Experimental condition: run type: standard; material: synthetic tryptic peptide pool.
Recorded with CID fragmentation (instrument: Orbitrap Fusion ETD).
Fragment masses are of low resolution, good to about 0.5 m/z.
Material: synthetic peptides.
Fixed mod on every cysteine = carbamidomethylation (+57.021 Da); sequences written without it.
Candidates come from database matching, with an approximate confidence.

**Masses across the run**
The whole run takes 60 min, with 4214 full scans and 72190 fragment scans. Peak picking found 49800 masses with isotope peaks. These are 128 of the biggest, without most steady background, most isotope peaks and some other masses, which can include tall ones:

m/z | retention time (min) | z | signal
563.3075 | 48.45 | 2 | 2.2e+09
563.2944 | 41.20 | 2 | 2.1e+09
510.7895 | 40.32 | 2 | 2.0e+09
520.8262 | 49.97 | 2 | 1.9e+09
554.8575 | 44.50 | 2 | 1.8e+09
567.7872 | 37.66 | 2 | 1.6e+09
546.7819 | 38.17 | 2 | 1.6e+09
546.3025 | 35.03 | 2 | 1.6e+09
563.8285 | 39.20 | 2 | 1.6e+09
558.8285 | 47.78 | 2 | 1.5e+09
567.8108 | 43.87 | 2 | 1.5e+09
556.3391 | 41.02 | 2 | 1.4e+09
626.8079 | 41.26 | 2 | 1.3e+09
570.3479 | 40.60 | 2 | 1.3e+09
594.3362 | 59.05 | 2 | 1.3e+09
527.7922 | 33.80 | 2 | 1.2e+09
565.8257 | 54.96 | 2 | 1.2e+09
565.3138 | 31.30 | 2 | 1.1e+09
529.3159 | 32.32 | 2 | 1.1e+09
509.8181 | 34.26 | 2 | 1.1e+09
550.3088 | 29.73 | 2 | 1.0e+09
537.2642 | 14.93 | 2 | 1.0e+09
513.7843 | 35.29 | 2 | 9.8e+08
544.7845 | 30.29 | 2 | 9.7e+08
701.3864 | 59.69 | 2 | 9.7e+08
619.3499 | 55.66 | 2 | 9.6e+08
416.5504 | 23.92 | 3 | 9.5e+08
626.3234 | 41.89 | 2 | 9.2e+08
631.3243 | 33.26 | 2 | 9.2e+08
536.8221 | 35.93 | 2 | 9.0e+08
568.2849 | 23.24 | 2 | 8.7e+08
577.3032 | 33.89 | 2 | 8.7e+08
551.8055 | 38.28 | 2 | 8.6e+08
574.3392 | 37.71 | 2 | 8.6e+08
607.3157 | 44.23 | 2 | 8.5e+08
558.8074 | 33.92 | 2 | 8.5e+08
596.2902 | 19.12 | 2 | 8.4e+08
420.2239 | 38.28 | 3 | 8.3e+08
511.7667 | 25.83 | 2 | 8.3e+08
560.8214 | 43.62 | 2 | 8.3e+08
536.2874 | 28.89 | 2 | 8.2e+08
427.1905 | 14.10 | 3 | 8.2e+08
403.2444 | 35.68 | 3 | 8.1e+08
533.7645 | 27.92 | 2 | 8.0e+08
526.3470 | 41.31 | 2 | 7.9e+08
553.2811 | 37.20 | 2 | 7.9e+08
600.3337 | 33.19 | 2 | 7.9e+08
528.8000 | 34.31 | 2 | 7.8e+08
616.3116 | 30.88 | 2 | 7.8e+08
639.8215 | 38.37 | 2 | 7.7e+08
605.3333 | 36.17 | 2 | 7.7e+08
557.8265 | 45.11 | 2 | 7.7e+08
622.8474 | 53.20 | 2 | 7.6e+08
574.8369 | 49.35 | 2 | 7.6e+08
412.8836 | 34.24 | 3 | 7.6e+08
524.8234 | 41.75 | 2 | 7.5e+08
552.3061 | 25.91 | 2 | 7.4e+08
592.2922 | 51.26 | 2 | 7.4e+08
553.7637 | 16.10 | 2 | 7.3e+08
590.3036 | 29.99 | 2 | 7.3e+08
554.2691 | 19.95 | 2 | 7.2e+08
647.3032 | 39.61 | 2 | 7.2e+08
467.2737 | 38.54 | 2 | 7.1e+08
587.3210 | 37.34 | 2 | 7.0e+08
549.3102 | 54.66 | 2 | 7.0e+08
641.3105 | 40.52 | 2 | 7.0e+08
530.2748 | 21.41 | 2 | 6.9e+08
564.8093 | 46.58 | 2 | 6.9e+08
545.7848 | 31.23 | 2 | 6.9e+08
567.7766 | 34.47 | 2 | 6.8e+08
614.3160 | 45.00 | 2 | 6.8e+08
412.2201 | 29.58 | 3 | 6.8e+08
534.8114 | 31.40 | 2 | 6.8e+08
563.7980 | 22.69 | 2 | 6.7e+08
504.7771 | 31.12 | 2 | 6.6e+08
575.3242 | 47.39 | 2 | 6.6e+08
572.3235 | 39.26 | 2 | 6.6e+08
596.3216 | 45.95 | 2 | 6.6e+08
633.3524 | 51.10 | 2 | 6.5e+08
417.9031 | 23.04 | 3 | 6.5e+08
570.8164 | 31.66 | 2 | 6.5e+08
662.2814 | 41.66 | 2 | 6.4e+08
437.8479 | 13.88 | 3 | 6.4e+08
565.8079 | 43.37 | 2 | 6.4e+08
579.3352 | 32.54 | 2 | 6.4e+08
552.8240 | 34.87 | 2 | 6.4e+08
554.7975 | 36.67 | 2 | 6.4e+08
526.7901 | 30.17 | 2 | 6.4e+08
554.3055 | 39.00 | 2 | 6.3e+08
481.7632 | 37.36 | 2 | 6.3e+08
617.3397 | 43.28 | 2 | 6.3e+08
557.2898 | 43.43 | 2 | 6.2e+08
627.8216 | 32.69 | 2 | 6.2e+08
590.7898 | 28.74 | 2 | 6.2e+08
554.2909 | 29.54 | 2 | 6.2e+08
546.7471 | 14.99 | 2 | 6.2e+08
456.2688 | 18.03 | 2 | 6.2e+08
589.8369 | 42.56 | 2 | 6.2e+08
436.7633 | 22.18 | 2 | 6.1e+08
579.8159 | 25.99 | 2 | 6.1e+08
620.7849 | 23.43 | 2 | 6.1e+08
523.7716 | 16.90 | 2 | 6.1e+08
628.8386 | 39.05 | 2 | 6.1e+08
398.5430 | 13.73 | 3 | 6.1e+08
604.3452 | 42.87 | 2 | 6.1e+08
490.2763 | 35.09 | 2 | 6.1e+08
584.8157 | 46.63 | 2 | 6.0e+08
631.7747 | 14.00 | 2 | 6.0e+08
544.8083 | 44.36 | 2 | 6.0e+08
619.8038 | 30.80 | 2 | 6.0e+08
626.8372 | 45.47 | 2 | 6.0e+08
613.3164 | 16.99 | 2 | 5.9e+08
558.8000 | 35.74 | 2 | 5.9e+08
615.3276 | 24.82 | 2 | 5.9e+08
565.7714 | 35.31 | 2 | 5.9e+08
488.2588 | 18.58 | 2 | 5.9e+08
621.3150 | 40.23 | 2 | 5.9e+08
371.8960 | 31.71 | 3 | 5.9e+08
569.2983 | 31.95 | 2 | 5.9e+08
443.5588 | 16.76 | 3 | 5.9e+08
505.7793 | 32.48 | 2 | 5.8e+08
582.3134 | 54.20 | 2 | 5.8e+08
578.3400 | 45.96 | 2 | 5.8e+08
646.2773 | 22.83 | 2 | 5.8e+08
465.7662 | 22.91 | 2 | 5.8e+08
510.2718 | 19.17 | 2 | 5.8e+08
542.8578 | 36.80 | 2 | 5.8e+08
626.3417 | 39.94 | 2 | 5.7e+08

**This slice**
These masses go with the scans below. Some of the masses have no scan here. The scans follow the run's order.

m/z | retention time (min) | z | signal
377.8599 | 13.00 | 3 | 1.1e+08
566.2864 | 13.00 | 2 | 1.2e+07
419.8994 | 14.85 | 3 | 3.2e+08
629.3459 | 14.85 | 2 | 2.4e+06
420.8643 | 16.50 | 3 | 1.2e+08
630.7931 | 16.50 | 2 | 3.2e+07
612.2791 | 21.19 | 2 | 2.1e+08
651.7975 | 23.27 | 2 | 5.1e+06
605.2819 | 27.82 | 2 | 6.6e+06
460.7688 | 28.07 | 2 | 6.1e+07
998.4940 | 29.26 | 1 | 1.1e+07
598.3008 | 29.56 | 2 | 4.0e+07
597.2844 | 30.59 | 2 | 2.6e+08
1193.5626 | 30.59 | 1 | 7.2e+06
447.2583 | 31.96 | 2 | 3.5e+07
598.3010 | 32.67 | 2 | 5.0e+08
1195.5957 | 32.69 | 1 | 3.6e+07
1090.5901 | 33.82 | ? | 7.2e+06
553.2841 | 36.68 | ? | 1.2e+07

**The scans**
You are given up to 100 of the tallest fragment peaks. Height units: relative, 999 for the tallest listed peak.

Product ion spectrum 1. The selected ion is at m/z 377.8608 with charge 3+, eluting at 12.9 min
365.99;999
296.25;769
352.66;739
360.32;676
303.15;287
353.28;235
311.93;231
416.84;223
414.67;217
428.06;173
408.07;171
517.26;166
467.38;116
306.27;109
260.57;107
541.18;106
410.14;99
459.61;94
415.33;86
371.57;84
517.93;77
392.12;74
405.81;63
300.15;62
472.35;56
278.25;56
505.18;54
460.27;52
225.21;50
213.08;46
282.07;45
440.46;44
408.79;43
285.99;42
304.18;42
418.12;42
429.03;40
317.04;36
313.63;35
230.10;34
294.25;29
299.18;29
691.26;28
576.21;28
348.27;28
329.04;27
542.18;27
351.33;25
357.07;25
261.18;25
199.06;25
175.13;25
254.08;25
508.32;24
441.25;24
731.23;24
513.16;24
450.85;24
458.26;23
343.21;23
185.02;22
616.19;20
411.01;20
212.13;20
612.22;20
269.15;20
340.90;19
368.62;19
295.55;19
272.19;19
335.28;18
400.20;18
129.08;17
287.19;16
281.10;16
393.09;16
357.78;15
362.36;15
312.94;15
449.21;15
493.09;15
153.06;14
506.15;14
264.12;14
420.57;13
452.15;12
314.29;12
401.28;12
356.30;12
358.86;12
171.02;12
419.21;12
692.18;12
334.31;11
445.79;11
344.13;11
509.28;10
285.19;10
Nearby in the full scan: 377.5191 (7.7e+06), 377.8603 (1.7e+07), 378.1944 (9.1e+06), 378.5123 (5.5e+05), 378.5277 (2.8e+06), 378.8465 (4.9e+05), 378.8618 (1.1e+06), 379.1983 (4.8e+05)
Best candidate: (pyro)-QSTQLAAHHR - very high
Explained peaks:
| m/z | ion |
|---|---|
| 296.25 | y5 2+ |
| 352.66 | y6 2+ |
| 311.93 | y2 or y8 3+ |
| 416.84 | y7 2+ |
| 428.06 | b4 |
| 467.38 | y8 2+ |
| 260.57 | y4 2+ |
| 541.18 | b5 |
| 410.14 | b4-H2O |
| 300.15 | b3 |
| 282.07 | b3-H2O |
| 429.03 | b4 13C |
| 542.18 | b5 13C |
| 199.06 | b2 |
| 175.13 | y1 |
| 411.01 | b4-H2O 13C |

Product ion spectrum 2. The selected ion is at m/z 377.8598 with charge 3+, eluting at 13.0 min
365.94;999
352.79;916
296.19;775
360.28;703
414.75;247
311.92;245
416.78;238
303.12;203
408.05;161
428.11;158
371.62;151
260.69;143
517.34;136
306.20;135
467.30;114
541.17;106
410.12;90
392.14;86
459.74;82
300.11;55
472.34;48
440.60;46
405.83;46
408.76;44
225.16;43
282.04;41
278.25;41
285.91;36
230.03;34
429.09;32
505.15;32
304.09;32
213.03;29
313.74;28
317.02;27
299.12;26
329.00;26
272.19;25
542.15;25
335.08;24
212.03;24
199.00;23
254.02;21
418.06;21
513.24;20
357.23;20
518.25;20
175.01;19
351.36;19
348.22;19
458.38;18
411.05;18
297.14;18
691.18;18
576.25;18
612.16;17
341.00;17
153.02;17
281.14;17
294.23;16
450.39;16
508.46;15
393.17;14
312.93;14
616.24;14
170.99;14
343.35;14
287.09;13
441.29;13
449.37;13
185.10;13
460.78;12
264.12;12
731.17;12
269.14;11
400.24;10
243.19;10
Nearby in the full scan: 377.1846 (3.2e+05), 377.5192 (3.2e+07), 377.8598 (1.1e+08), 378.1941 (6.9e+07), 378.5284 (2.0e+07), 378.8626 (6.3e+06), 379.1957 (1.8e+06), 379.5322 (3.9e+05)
Same precursor as scan 1 and at about the same time. Shared peaks include that scan's b3, b4, b5, y4 2+, y5 2+, y6 2+, y7 2+ and y8 2+.
Best candidate: (pyro)-QSTQLAAHHR - very high
Explained peaks:
| m/z | ion |
|---|---|
| 352.79 | y6 2+ |
| 296.19 | y5 2+ |
| 311.92 | y2 or y8 3+ |
| 416.78 | y7 2+ |
| 428.11 | b4 |
| 260.69 | y4 2+ |
| 467.30 | y8 2+ |
| 541.17 | b5 |
| 410.12 | b4-H2O |
| 300.11 | b3 |
| 282.04 | b3-H2O |
| 429.09 | b4 13C |
| 542.15 | b5 13C |
| 199.00 | b2 |
| 411.05 | b4-H2O 13C |

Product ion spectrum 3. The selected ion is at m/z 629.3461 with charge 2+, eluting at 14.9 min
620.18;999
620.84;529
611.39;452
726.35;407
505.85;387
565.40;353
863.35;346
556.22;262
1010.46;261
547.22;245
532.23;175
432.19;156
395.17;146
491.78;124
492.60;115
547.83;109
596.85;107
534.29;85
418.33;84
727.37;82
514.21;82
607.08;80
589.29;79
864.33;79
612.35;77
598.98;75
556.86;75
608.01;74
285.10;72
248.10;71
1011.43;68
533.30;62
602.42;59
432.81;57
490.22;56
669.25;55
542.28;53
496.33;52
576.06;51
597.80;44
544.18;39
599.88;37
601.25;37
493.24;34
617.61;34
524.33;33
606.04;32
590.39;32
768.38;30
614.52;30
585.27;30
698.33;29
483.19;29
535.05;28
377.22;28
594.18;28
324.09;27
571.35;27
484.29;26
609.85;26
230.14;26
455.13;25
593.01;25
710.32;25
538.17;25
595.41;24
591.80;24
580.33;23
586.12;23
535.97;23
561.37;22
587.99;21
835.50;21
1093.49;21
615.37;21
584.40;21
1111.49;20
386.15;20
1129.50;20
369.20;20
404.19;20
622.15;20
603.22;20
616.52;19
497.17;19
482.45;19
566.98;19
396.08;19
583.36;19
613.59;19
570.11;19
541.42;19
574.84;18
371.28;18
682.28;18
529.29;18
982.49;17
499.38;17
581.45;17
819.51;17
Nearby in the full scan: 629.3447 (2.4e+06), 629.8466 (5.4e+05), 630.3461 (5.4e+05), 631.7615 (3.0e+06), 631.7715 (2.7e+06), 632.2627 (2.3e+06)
Best candidate: GLYRVHHFTK - very high
Explained peaks:
| m/z | ion |
|---|---|
| 620.18 | parent-H2O 2+ |
| 726.35 | b6 |
| 505.85 | b8 2+ |
| 863.35 | b7 |
| 556.22 | b9 2+ |
| 1010.46 | b8 |
| 547.22 | b9-H2O 2+ |
| 532.23 | y4 |
| 432.19 | b7 2+ |
| 395.17 | y3 |
| 727.37 | b6 13C |
| 514.21 | y4-H2O |
| 589.29 | b5 |
| 864.33 | b7 13C |
| 248.10 | y2 |
| 1011.43 | b8 13C |
| 533.30 | y4 13C |
| 490.22 | b4 |
| 669.25 | y5 |
| 590.39 | b5 13C |
| 768.38 | y6 |
| 698.33 | a6 |
| 377.22 | y3-H2O |
| 571.35 | b5-H2O |
| 230.14 | y2-H2O |
| 1093.49 | b9-H2O |
| 1111.49 | b9 |
| 396.08 | y3 13C |

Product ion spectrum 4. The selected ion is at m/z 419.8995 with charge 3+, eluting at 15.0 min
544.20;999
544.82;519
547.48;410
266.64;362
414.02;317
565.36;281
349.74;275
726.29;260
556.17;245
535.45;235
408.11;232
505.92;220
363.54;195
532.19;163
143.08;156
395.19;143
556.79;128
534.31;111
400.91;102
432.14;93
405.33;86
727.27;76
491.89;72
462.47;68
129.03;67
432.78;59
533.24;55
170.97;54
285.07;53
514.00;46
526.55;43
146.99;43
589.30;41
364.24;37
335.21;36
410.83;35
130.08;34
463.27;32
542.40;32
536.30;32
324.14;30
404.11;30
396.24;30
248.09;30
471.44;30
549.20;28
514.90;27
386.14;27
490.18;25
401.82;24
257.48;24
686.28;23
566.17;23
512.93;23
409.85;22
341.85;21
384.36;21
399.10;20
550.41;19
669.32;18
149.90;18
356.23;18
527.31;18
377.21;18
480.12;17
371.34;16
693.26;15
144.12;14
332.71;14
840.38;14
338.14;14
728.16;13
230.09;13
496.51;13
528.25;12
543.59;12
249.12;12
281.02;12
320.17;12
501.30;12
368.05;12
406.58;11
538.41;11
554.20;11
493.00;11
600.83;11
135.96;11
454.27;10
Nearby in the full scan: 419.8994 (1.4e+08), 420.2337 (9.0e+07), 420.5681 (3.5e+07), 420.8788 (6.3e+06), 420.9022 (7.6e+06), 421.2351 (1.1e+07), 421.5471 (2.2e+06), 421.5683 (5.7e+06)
Same neutral mass as scan 3, in a different charge state and at about the same time. Shared peaks include that scan's b5, b6, b7 2+, b8 2+, b9 2+, y2, y3 and y4.
Best candidate: GLYRVHHFTK - very high
Explained peaks:
| m/z | ion |
|---|---|
| 544.20 | y8 2+ |
| 547.48 | b9-H2O 2+ |
| 266.64 | y4 2+ |
| 414.02 | parent-H2O 3+ |
| 726.29 | b6 |
| 556.17 | b9 2+ |
| 535.45 | y8-H2O 2+ |
| 505.92 | b8 2+ |
| 363.54 | b6 2+ or y8 3+ |
| 532.19 | y4 |
| 143.08 | a2 |
| 395.19 | y3 |
| 400.91 | y9 3+ |
| 432.14 | b7 2+ |
| 727.27 | b6 13C |
| 129.03 | y1-H2O |
| 533.24 | y4 13C |
| 170.97 | b2 |
| 146.99 | y1 |
| 589.30 | b5 |
| 335.21 | y5 2+ |
| 396.24 | y3 13C |
| 248.09 | y2 |
| 490.18 | b4 |

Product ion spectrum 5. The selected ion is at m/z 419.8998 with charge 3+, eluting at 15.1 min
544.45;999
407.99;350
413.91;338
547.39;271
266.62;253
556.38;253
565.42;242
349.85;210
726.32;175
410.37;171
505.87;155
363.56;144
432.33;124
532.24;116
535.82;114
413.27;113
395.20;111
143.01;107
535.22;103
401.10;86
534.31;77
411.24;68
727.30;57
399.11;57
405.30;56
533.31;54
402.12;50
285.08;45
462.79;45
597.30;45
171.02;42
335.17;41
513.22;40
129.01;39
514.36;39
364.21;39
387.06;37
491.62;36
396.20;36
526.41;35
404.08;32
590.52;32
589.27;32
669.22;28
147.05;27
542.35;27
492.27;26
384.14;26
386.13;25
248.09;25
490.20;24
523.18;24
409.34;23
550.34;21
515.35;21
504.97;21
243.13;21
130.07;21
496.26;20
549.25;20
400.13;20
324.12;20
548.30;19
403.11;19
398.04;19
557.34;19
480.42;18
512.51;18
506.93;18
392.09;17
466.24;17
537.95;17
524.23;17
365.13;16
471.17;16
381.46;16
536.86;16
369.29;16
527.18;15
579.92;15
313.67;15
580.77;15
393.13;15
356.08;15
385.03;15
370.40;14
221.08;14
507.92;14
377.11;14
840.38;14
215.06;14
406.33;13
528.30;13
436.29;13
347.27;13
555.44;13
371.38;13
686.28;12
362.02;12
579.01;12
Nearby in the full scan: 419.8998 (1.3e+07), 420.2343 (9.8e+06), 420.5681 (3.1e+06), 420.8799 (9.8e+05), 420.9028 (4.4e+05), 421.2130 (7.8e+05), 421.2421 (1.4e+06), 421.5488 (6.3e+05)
The same neutral mass as scan 3, at another charge and at about the same time. The peaks in common include that scan's b6, b7 2+, b8 2+, b9 2+, y2, y3, y4 and y5.
Best candidate: GLYRVHHFTK - very high
Explained peaks:
| m/z | ion |
|---|---|
| 544.45 | y8 2+ |
| 413.91 | parent-H2O 3+ |
| 547.39 | b9-H2O 2+ |
| 266.62 | y4 2+ |
| 556.38 | b9 2+ |
| 726.32 | b6 |
| 505.87 | b8 2+ |
| 363.56 | b6 2+ or y8 3+ |
| 432.33 | b7 2+ |
| 532.24 | y4 |
| 395.20 | y3 |
| 143.01 | a2 |
| 535.22 | y8-H2O 2+ |
| 401.10 | y9 3+ |
| 727.30 | b6 13C |
| 533.31 | y4 13C |
| 462.79 | y7 2+ |
| 171.02 | b2 |
| 335.17 | y5 2+ |
| 396.20 | y3 13C |
| 589.27 | b5 |
| 669.22 | y5 |
| 147.05 | y1 |
| 248.09 | y2 |
| 490.20 | b4 |

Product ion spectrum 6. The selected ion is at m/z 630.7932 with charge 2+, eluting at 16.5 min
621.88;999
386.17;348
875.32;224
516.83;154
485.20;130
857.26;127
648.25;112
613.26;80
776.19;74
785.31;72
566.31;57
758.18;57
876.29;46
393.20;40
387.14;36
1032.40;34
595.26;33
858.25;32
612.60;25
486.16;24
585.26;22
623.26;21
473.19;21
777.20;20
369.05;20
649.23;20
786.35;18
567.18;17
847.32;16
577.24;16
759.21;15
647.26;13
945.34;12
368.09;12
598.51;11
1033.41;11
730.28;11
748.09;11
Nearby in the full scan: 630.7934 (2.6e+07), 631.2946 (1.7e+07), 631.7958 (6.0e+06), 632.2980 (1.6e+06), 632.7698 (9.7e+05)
Best candidate: EVSCHYVPNR - very high
Explained peaks:
| m/z | ion |
|---|---|
| 621.88 | parent-H2O 2+ |
| 386.17 | y3 |
| 875.32 | b7 |
| 516.83 | y8 2+ |
| 485.20 | y4 |
| 857.26 | b7-H2O |
| 648.25 | y5 |
| 613.26 | b5 |
| 776.19 | b6 |
| 785.31 | y6 |
| 566.31 | y9 2+ |
| 758.18 | b6-H2O |
| 876.29 | b7 13C |
| 393.20 | y6 2+ |
| 387.14 | y3 13C |
| 1032.40 | y8 |
| 595.26 | b5-H2O |
| 858.25 | b7-H2O 13C |
| 486.16 | y4 13C |
| 585.26 | a5 |
| 473.19 | y7 2+ |
| 777.20 | b6 13C |
| 369.05 | y3-NH3 |
| 649.23 | y5 13C |
| 786.35 | y6 13C |
| 759.21 | b6-H2O 13C |
| 1033.41 | y8 13C |

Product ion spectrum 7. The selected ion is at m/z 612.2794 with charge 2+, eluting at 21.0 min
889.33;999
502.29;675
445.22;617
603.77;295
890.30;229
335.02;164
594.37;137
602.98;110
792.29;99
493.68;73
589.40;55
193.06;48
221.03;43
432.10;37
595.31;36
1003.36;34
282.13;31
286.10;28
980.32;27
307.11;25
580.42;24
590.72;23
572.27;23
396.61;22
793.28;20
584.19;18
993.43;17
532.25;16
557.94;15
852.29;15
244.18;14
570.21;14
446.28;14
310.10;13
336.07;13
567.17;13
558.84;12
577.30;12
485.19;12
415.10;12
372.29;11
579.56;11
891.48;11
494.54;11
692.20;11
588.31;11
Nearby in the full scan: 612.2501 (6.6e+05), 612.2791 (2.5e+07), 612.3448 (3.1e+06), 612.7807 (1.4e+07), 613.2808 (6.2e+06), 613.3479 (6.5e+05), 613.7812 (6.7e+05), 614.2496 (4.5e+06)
Best candidate: GYNPPYCQPK - very high
Explained peaks:
| m/z | ion |
|---|---|
| 889.33 | y7 |
| 502.29 | y8 2+ |
| 445.22 | y7 2+ |
| 890.30 | y7 13C |
| 335.02 | b3 |
| 602.98 | parent-H2O 2+ |
| 792.29 | y6 |
| 193.06 | a2 |
| 221.03 | b2 |
| 432.10 | b4 |
| 1003.36 | y8 |
| 980.32 | b8 |
| 307.11 | a3 |
| 396.61 | y6 2+ |
| 793.28 | y6 13C |
| 852.29 | b7 |
| 692.20 | b6 |

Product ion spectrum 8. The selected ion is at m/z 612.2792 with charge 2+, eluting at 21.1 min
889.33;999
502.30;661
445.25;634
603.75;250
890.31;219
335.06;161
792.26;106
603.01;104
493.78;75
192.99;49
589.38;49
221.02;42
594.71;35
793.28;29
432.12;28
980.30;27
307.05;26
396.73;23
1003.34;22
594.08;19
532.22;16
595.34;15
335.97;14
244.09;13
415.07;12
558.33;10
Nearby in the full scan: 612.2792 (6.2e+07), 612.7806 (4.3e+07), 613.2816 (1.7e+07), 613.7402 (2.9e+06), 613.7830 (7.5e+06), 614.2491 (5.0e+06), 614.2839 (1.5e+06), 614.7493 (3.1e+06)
The same precursor as scan 7 and at about the same time. Recurring here: that scan's b4, b8, y6, y6 2+, y7, y7 2+, y8 and y8 2+.
Best candidate: GYNPPYCQPK - very high
Explained peaks:
| m/z | ion |
|---|---|
| 889.33 | y7 |
| 502.30 | y8 2+ |
| 445.25 | y7 2+ |
| 890.31 | y7 13C |
| 335.06 | b3 |
| 792.26 | y6 |
| 603.01 | parent-H2O 2+ |
| 192.99 | a2 |
| 221.02 | b2 |
| 793.28 | y6 13C |
| 432.12 | b4 |
| 980.30 | b8 |
| 307.05 | a3 |
| 396.73 | y6 2+ |
| 1003.34 | y8 |
| 532.22 | y4 |
| 244.09 | y2 |
| 415.07 | b4-NH3 |

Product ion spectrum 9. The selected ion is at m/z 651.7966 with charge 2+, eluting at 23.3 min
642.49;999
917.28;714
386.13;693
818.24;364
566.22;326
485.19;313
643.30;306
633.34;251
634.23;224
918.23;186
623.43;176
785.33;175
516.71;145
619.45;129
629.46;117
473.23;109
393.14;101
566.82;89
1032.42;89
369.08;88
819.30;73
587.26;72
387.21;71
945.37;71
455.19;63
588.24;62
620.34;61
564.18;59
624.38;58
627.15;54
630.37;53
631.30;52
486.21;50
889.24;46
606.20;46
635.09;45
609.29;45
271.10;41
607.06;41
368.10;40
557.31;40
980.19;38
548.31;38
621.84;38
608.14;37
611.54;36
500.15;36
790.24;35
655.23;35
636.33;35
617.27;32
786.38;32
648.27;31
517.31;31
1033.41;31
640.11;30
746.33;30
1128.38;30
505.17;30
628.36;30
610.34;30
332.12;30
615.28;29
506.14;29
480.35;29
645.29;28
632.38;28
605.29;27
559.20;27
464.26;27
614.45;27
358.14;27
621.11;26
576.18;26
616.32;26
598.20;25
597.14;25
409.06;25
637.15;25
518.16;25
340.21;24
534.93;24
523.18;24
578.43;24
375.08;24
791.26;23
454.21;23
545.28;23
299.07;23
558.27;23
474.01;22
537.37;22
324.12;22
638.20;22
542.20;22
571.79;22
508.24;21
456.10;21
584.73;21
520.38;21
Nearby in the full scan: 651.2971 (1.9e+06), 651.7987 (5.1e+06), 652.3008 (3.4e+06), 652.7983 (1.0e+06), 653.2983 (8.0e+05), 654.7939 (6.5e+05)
Relative to scan 6, the neutral mass is about 42.01 Da heavier. Shared peaks include that scan's y4, y5, y6, y6 2+, y7 2+, y8, y8 2+ and y9 2+. Moved by the same mass: scan 6's b5 to 655.23, b6 to 818.24, b7 to 917.28.
Best candidate: (ac)-EVSCHYVPNR - high
Explained peaks:
| m/z | ion |
|---|---|
| 642.49 | parent-H2O 2+ |
| 917.28 | b7 |
| 386.13 | y3 |
| 818.24 | b6 |
| 566.22 | y9 2+ |
| 485.19 | y4 |
| 918.23 | b7 13C |
| 785.33 | y6 |
| 516.71 | y8 2+ |
| 473.23 | y7 2+ |
| 393.14 | y6 2+ |
| 1032.42 | y8 |
| 369.08 | y3-NH3 |
| 819.30 | b6 13C |
| 387.21 | y3 13C |
| 945.37 | y7 |
| 486.21 | y4 13C |
| 368.10 | y3-H2O |
| 500.15 | b4-H2O |
| 655.23 | b5 |
| 786.38 | y6 13C |
| 648.27 | y5 |
| 1033.41 | y8 13C |
| 1128.38 | b9 |
| 358.14 | b3 |

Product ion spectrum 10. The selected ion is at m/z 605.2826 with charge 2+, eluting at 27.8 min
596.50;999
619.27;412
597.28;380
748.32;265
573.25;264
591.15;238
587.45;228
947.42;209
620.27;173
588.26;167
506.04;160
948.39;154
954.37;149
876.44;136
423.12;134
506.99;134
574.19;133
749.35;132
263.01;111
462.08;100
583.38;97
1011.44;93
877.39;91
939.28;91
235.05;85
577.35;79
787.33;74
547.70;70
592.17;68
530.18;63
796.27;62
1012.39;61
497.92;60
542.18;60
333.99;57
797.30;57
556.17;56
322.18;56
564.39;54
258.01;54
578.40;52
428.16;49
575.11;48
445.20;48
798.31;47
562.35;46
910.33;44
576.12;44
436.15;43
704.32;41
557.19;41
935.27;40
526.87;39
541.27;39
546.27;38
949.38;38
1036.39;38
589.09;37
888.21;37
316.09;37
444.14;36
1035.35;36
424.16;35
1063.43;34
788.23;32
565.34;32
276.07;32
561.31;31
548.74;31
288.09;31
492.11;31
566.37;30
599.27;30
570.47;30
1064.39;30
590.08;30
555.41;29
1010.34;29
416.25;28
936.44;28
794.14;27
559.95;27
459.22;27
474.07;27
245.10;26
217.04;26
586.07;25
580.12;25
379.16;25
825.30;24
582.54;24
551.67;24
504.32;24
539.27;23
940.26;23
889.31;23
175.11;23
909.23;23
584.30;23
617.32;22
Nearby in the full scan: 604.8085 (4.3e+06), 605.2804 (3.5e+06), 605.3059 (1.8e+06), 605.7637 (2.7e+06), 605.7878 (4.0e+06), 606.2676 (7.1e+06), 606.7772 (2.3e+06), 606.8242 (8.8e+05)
Best candidate: DM(ox)AQEPVTFR - very high
Explained peaks:
| m/z | ion |
|---|---|
| 596.50 | parent-H2O 2+ |
| 619.27 | y5 |
| 748.32 | y6 |
| 591.15 | b5 |
| 947.42 | y8 |
| 620.27 | y5 13C |
| 948.39 | y8 13C |
| 876.44 | y7 |
| 423.12 | y3 |
| 749.35 | y6 13C |
| 263.01 | b2 |
| 462.08 | b4 |
| 877.39 | y7 13C |
| 235.05 | a2 |
| 787.33 | b7 |
| 592.17 | b5 13C |
| 333.99 | b3 |
| 322.18 | y2 |
| 316.09 | b3-H2O |
| 444.14 | b4-H2O |
| 1035.35 | b9 |
| 424.16 | y3 13C |
| 788.23 | b7 13C |
| 175.11 | y1 |

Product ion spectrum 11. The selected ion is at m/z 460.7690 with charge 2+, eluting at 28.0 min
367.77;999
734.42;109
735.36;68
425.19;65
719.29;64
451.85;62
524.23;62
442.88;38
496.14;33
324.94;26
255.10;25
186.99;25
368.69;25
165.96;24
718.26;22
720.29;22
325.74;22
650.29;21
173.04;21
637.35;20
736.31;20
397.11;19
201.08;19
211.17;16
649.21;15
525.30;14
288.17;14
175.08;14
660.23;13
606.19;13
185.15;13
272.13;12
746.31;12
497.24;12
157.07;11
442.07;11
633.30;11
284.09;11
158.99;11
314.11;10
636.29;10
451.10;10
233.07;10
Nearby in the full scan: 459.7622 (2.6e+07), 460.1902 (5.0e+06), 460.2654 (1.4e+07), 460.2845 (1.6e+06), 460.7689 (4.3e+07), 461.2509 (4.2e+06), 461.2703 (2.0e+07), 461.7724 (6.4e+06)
Best candidate: GEPLVHIR - very high
Explained peaks:
| m/z | ion |
|---|---|
| 367.77 | y6 2+ |
| 734.42 | y6 |
| 735.36 | y6 13C |
| 425.19 | y3 |
| 451.85 | parent-H2O 2+ |
| 524.23 | y4 |
| 496.14 | b5 |
| 186.99 | b2 |
| 718.26 | a7 |
| 525.30 | y4 13C |
| 497.24 | b5 13C |

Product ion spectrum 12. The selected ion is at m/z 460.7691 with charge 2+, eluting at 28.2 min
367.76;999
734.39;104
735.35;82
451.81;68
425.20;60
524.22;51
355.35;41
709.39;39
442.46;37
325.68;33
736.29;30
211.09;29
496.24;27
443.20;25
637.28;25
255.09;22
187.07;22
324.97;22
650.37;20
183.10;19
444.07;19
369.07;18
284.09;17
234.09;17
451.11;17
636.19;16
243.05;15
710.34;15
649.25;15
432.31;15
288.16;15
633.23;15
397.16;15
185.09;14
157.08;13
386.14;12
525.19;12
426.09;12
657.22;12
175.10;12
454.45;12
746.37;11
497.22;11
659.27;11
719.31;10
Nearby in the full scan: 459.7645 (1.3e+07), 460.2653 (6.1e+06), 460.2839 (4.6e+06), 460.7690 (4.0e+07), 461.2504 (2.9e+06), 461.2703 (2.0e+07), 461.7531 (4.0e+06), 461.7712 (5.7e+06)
Same precursor as scan 11 and at about the same time. The peaks in common include that scan's b2, b5, y3, y4, y6 and y6 2+.
Best candidate: GEPLVHIR - very high
Explained peaks:
| m/z | ion |
|---|---|
| 367.76 | y6 2+ |
| 734.39 | y6 |
| 451.81 | parent-H2O 2+ |
| 425.20 | y3 |
| 524.22 | y4 |
| 496.24 | b5 |
| 637.28 | y5 |
| 187.07 | b2 |
| 525.19 | y4 13C |
| 426.09 | y3 13C |
| 497.22 | b5 13C |

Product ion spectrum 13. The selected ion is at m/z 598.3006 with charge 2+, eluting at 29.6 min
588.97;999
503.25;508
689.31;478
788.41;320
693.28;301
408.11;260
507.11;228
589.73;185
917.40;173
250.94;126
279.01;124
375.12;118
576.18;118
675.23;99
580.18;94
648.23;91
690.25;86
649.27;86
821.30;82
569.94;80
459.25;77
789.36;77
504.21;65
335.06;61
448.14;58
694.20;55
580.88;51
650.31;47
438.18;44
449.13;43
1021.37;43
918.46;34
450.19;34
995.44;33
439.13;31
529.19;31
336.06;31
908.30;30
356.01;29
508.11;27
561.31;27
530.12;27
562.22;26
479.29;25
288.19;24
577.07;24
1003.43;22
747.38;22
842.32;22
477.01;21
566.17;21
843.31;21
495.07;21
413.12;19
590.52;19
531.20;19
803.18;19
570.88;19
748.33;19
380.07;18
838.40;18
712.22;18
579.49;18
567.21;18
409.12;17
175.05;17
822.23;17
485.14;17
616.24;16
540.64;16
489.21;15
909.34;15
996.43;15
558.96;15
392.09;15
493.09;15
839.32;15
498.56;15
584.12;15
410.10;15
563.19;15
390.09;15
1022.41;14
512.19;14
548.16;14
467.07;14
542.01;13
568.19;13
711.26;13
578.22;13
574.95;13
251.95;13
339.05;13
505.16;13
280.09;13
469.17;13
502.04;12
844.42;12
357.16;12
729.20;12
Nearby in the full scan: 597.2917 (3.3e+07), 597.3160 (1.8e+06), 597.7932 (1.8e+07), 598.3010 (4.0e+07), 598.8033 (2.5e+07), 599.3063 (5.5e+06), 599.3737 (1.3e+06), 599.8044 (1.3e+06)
Best candidate: DYEVSVQSLR - very high
Explained peaks:
| m/z | ion |
|---|---|
| 588.97 | parent-H2O 2+ |
| 503.25 | y4 |
| 689.31 | y6 |
| 788.41 | y7 |
| 693.28 | b6 |
| 408.11 | b3 |
| 507.11 | b4 |
| 917.40 | y8 |
| 250.94 | a2 |
| 279.01 | b2 |
| 375.12 | y3 |
| 576.18 | b5-H2O |
| 675.23 | b6-H2O |
| 690.25 | y6 13C |
| 821.30 | b7 |
| 459.25 | y8 2+ |
| 789.36 | y7 13C |
| 504.21 | y4 13C |
| 694.20 | b6 13C |
| 1021.37 | b9 |
| 918.46 | y8 13C |
| 908.30 | b8 |
| 508.11 | b4 13C |
| 479.29 | a4 |
| 288.19 | y2 |
| 577.07 | b5-H2O 13C |
| 1003.43 | b9-H2O |
| 566.17 | a5 |
| 409.12 | b3 13C |
| 822.23 | b7 13C |
| 909.34 | b8 13C |
| 1022.41 | b9 13C |

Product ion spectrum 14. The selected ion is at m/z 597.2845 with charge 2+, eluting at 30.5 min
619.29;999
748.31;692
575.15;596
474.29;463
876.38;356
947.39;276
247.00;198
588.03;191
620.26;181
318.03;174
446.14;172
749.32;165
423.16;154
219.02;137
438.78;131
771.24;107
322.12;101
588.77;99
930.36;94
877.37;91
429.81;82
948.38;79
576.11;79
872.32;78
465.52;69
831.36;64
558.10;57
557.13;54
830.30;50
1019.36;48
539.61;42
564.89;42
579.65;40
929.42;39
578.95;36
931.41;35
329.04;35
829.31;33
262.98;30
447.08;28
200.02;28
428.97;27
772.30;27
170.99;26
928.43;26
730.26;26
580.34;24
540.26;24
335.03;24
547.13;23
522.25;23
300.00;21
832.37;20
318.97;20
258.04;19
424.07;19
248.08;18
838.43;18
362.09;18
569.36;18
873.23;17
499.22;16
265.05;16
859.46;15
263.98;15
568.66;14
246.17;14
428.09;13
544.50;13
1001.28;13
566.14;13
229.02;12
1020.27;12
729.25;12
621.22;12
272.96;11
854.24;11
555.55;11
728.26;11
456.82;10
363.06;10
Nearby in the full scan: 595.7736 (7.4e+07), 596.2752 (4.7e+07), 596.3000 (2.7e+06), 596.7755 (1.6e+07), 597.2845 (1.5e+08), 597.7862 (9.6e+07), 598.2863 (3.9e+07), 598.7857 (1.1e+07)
Compared with scan 10, this peptide measures about 16.00 Da lighter. Recurring here: that scan's y2, y3, y5, y6, y7 and y8. Shifted by that mass: scan 10's b2 to 247.00, b3 to 318.03, b4 to 446.14, b5 to 575.15, b7 to 771.24.
Best candidate: DMAQEPVTFR - very high
Explained peaks:
| m/z | ion |
|---|---|
| 619.29 | y5 |
| 748.31 | y6 |
| 575.15 | b5 |
| 474.29 | y8 2+ |
| 876.38 | y7 |
| 947.39 | y8 |
| 247.00 | b2 |
| 588.03 | parent-H2O 2+ |
| 620.26 | y5 13C |
| 318.03 | b3 |
| 446.14 | b4 |
| 749.32 | y6 13C |
| 423.16 | y3 |
| 219.02 | a2 |
| 438.78 | y7 2+ |
| 771.24 | b7 |
| 322.12 | y2 |
| 930.36 | y8-NH3 |
| 877.37 | y7 13C |
| 429.81 | y7-H2O 2+ |
| 948.38 | y8 13C |
| 576.11 | b5 13C |
| 872.32 | b8 |
| 558.10 | b5-NH3 |
| 557.13 | b5-H2O |
| 1019.36 | b9 |
| 929.42 | y8-H2O |
| 931.41 | y8-NH3 13C |
| 447.08 | b4 13C |
| 772.30 | b7 13C |
| 730.26 | y6-H2O |
| 547.13 | a5 |
| 522.25 | y4 |
| 300.00 | b3-H2O |
| 424.07 | y3 13C |
| 873.23 | b8 13C |
| 1020.27 | b9 13C |

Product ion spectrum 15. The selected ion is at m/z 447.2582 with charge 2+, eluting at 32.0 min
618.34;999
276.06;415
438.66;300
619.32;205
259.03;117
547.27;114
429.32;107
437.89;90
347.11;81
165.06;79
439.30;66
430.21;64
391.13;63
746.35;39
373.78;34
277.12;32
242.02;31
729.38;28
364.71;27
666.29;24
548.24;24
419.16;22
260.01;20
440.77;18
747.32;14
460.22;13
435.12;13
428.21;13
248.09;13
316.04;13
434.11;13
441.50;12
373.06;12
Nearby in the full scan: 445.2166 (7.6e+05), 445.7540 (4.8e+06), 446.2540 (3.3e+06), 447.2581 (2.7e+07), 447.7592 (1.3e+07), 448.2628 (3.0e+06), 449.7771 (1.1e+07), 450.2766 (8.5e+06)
Best candidate: FQASLSLK - very high
Explained peaks:
| m/z | ion |
|---|---|
| 618.34 | y6 |
| 276.06 | b2 |
| 438.66 | parent-H2O 2+ |
| 619.32 | y6 13C |
| 259.03 | b2-NH3 |
| 547.27 | y5 or b5 |
| 347.11 | b3 or y3 |
| 746.35 | y7 |
| 373.78 | y7 2+ |
| 364.71 | y7-H2O 2+ |
| 248.09 | a2 |
| 434.11 | b4 |

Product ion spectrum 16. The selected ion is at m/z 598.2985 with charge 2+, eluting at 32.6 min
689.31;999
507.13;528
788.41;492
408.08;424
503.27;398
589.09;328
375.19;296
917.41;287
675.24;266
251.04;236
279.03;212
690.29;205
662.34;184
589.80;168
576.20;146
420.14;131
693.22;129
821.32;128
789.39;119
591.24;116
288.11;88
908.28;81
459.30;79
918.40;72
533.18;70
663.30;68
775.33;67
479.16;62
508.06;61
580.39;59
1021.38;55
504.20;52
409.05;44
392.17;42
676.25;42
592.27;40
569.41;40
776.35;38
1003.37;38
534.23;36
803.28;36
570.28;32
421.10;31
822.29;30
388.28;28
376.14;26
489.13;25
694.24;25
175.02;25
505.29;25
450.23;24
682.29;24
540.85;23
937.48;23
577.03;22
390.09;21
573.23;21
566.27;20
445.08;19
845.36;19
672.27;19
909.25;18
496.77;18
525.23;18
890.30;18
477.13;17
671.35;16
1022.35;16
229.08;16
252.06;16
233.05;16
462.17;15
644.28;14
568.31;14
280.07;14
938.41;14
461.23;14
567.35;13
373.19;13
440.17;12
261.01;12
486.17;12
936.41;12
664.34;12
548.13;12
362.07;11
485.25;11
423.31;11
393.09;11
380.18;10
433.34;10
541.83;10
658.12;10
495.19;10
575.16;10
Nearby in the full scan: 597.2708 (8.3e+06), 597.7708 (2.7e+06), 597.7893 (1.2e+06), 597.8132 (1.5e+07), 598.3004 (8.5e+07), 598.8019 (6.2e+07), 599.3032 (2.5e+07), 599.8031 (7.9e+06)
Same precursor as scan 13, but 3 min later. The peaks in common include that scan's b9, y2, y3, y4, y6, y7, y8 and y8 2+.
Best candidate: DYEVSVQSLR - very high
Explained peaks:
| m/z | ion |
|---|---|
| 689.31 | y6 |
| 507.13 | b4 |
| 788.41 | y7 |
| 408.08 | b3 |
| 503.27 | y4 |
| 589.09 | parent-H2O 2+ |
| 375.19 | y3 |
| 917.41 | y8 |
| 675.24 | b6-H2O |
| 251.04 | a2 |
| 279.03 | b2 |
| 690.29 | y6 13C |
| 576.20 | b5-H2O |
| 693.22 | b6 |
| 821.32 | b7 |
| 789.39 | y7 13C |
| 288.11 | y2 |
| 908.28 | b8 |
| 459.30 | y8 2+ |
| 918.40 | y8 13C |
| 479.16 | a4 |
| 508.06 | b4 13C |
| 1021.38 | b9 |
| 504.20 | y4 13C |
| 409.05 | b3 13C |
| 676.25 | b6-H2O 13C |
| 1003.37 | b9-H2O |
| 803.28 | b7-H2O |
| 822.29 | b7 13C |
| 376.14 | y3 13C |
| 489.13 | b4-H2O |
| 694.24 | b6 13C |
| 175.02 | y1 |
| 540.85 | y9 2+ |
| 577.03 | b5-H2O 13C |
| 390.09 | b3-H2O |
| 909.25 | b8 13C |
| 1022.35 | b9 13C |

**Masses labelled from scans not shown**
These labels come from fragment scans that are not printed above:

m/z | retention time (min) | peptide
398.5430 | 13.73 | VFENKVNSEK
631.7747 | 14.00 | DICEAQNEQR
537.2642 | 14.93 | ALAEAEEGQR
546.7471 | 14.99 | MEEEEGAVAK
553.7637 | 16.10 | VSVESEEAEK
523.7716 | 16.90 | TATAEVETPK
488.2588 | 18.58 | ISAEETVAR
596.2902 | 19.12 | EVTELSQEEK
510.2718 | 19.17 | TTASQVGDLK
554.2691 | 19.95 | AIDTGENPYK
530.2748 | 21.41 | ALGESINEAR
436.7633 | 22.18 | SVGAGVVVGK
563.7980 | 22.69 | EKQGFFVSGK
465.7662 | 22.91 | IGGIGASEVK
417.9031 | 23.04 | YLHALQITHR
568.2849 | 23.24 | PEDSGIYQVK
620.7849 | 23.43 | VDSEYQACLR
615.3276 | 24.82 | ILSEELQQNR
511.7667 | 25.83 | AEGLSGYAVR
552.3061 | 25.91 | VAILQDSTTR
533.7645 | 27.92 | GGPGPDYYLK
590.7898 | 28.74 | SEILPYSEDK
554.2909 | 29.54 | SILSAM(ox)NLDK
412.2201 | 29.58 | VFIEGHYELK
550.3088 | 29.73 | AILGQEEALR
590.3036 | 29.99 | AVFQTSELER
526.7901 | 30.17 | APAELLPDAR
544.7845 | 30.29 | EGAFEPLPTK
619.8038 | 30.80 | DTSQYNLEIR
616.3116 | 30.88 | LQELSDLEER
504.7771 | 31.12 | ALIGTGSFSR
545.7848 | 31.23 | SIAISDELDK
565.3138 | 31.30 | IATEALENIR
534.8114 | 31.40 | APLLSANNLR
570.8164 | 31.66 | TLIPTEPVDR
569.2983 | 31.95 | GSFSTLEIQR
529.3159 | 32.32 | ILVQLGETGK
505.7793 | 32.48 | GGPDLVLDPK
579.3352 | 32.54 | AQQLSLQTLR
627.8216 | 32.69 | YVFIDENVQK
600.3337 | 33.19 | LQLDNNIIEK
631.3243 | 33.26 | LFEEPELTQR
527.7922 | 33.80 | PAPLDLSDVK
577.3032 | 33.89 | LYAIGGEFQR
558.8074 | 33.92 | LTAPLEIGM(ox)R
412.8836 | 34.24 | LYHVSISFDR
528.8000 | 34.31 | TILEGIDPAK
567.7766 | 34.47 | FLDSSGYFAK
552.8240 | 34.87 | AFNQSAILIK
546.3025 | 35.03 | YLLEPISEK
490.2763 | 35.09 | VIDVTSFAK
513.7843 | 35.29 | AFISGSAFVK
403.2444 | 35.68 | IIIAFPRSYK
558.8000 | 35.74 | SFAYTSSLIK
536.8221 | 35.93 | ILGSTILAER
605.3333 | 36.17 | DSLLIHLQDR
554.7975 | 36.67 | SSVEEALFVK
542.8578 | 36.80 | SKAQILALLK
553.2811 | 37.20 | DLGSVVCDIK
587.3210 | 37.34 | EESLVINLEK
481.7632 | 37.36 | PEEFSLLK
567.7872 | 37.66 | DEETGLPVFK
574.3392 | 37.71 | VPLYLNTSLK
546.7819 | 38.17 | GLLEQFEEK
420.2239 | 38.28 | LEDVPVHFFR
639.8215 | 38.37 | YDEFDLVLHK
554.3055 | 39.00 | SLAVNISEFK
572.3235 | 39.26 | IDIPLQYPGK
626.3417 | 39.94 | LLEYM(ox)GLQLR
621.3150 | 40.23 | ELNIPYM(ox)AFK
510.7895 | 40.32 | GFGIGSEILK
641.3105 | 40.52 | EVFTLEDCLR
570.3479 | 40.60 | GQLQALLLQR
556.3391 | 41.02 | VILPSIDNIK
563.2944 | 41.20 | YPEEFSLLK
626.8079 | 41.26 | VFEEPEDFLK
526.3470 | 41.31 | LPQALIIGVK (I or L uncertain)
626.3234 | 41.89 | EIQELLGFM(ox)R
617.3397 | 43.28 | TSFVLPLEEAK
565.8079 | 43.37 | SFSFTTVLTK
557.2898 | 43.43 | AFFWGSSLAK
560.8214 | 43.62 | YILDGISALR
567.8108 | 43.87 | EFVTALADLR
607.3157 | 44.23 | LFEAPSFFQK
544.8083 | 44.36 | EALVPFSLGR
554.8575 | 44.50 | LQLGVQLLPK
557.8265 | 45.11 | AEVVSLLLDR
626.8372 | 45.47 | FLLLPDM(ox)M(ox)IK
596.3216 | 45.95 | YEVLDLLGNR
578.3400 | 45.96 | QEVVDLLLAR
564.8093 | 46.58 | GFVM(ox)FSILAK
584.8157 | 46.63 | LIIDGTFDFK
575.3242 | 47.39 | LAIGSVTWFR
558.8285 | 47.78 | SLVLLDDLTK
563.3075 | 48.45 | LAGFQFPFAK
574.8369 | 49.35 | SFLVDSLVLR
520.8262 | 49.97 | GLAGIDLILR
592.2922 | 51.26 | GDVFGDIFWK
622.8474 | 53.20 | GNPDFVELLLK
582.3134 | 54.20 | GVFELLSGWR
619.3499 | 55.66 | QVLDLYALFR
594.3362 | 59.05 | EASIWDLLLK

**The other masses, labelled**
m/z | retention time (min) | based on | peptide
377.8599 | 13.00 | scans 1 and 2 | (pyro)-QSTQLAAHHR
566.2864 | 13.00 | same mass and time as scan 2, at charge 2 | (pyro)-QSTQLAAHHR
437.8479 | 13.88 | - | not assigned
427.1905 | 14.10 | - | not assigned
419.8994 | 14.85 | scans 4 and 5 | GLYRVHHFTK
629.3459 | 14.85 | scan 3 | GLYRVHHFTK
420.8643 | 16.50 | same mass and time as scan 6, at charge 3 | EVSCHYVPNR
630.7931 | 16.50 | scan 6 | EVSCHYVPNR
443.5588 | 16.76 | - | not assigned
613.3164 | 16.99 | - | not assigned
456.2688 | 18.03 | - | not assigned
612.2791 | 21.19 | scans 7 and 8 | GYNPPYCQPK
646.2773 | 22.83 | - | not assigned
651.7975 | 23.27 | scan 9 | (ac)-EVSCHYVPNR
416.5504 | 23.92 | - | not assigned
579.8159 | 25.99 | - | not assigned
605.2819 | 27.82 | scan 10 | DM(ox)AQEPVTFR
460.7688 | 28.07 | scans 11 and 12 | GEPLVHIR
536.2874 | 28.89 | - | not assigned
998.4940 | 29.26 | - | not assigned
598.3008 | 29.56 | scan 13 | DYEVSVQSLR
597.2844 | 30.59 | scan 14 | DMAQEPVTFR
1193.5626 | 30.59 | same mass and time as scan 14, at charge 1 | DMAQEPVTFR
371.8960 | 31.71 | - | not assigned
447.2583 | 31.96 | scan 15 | FQASLSLK
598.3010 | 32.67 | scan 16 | DYEVSVQSLR
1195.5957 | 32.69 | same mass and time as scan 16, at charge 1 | DYEVSVQSLR
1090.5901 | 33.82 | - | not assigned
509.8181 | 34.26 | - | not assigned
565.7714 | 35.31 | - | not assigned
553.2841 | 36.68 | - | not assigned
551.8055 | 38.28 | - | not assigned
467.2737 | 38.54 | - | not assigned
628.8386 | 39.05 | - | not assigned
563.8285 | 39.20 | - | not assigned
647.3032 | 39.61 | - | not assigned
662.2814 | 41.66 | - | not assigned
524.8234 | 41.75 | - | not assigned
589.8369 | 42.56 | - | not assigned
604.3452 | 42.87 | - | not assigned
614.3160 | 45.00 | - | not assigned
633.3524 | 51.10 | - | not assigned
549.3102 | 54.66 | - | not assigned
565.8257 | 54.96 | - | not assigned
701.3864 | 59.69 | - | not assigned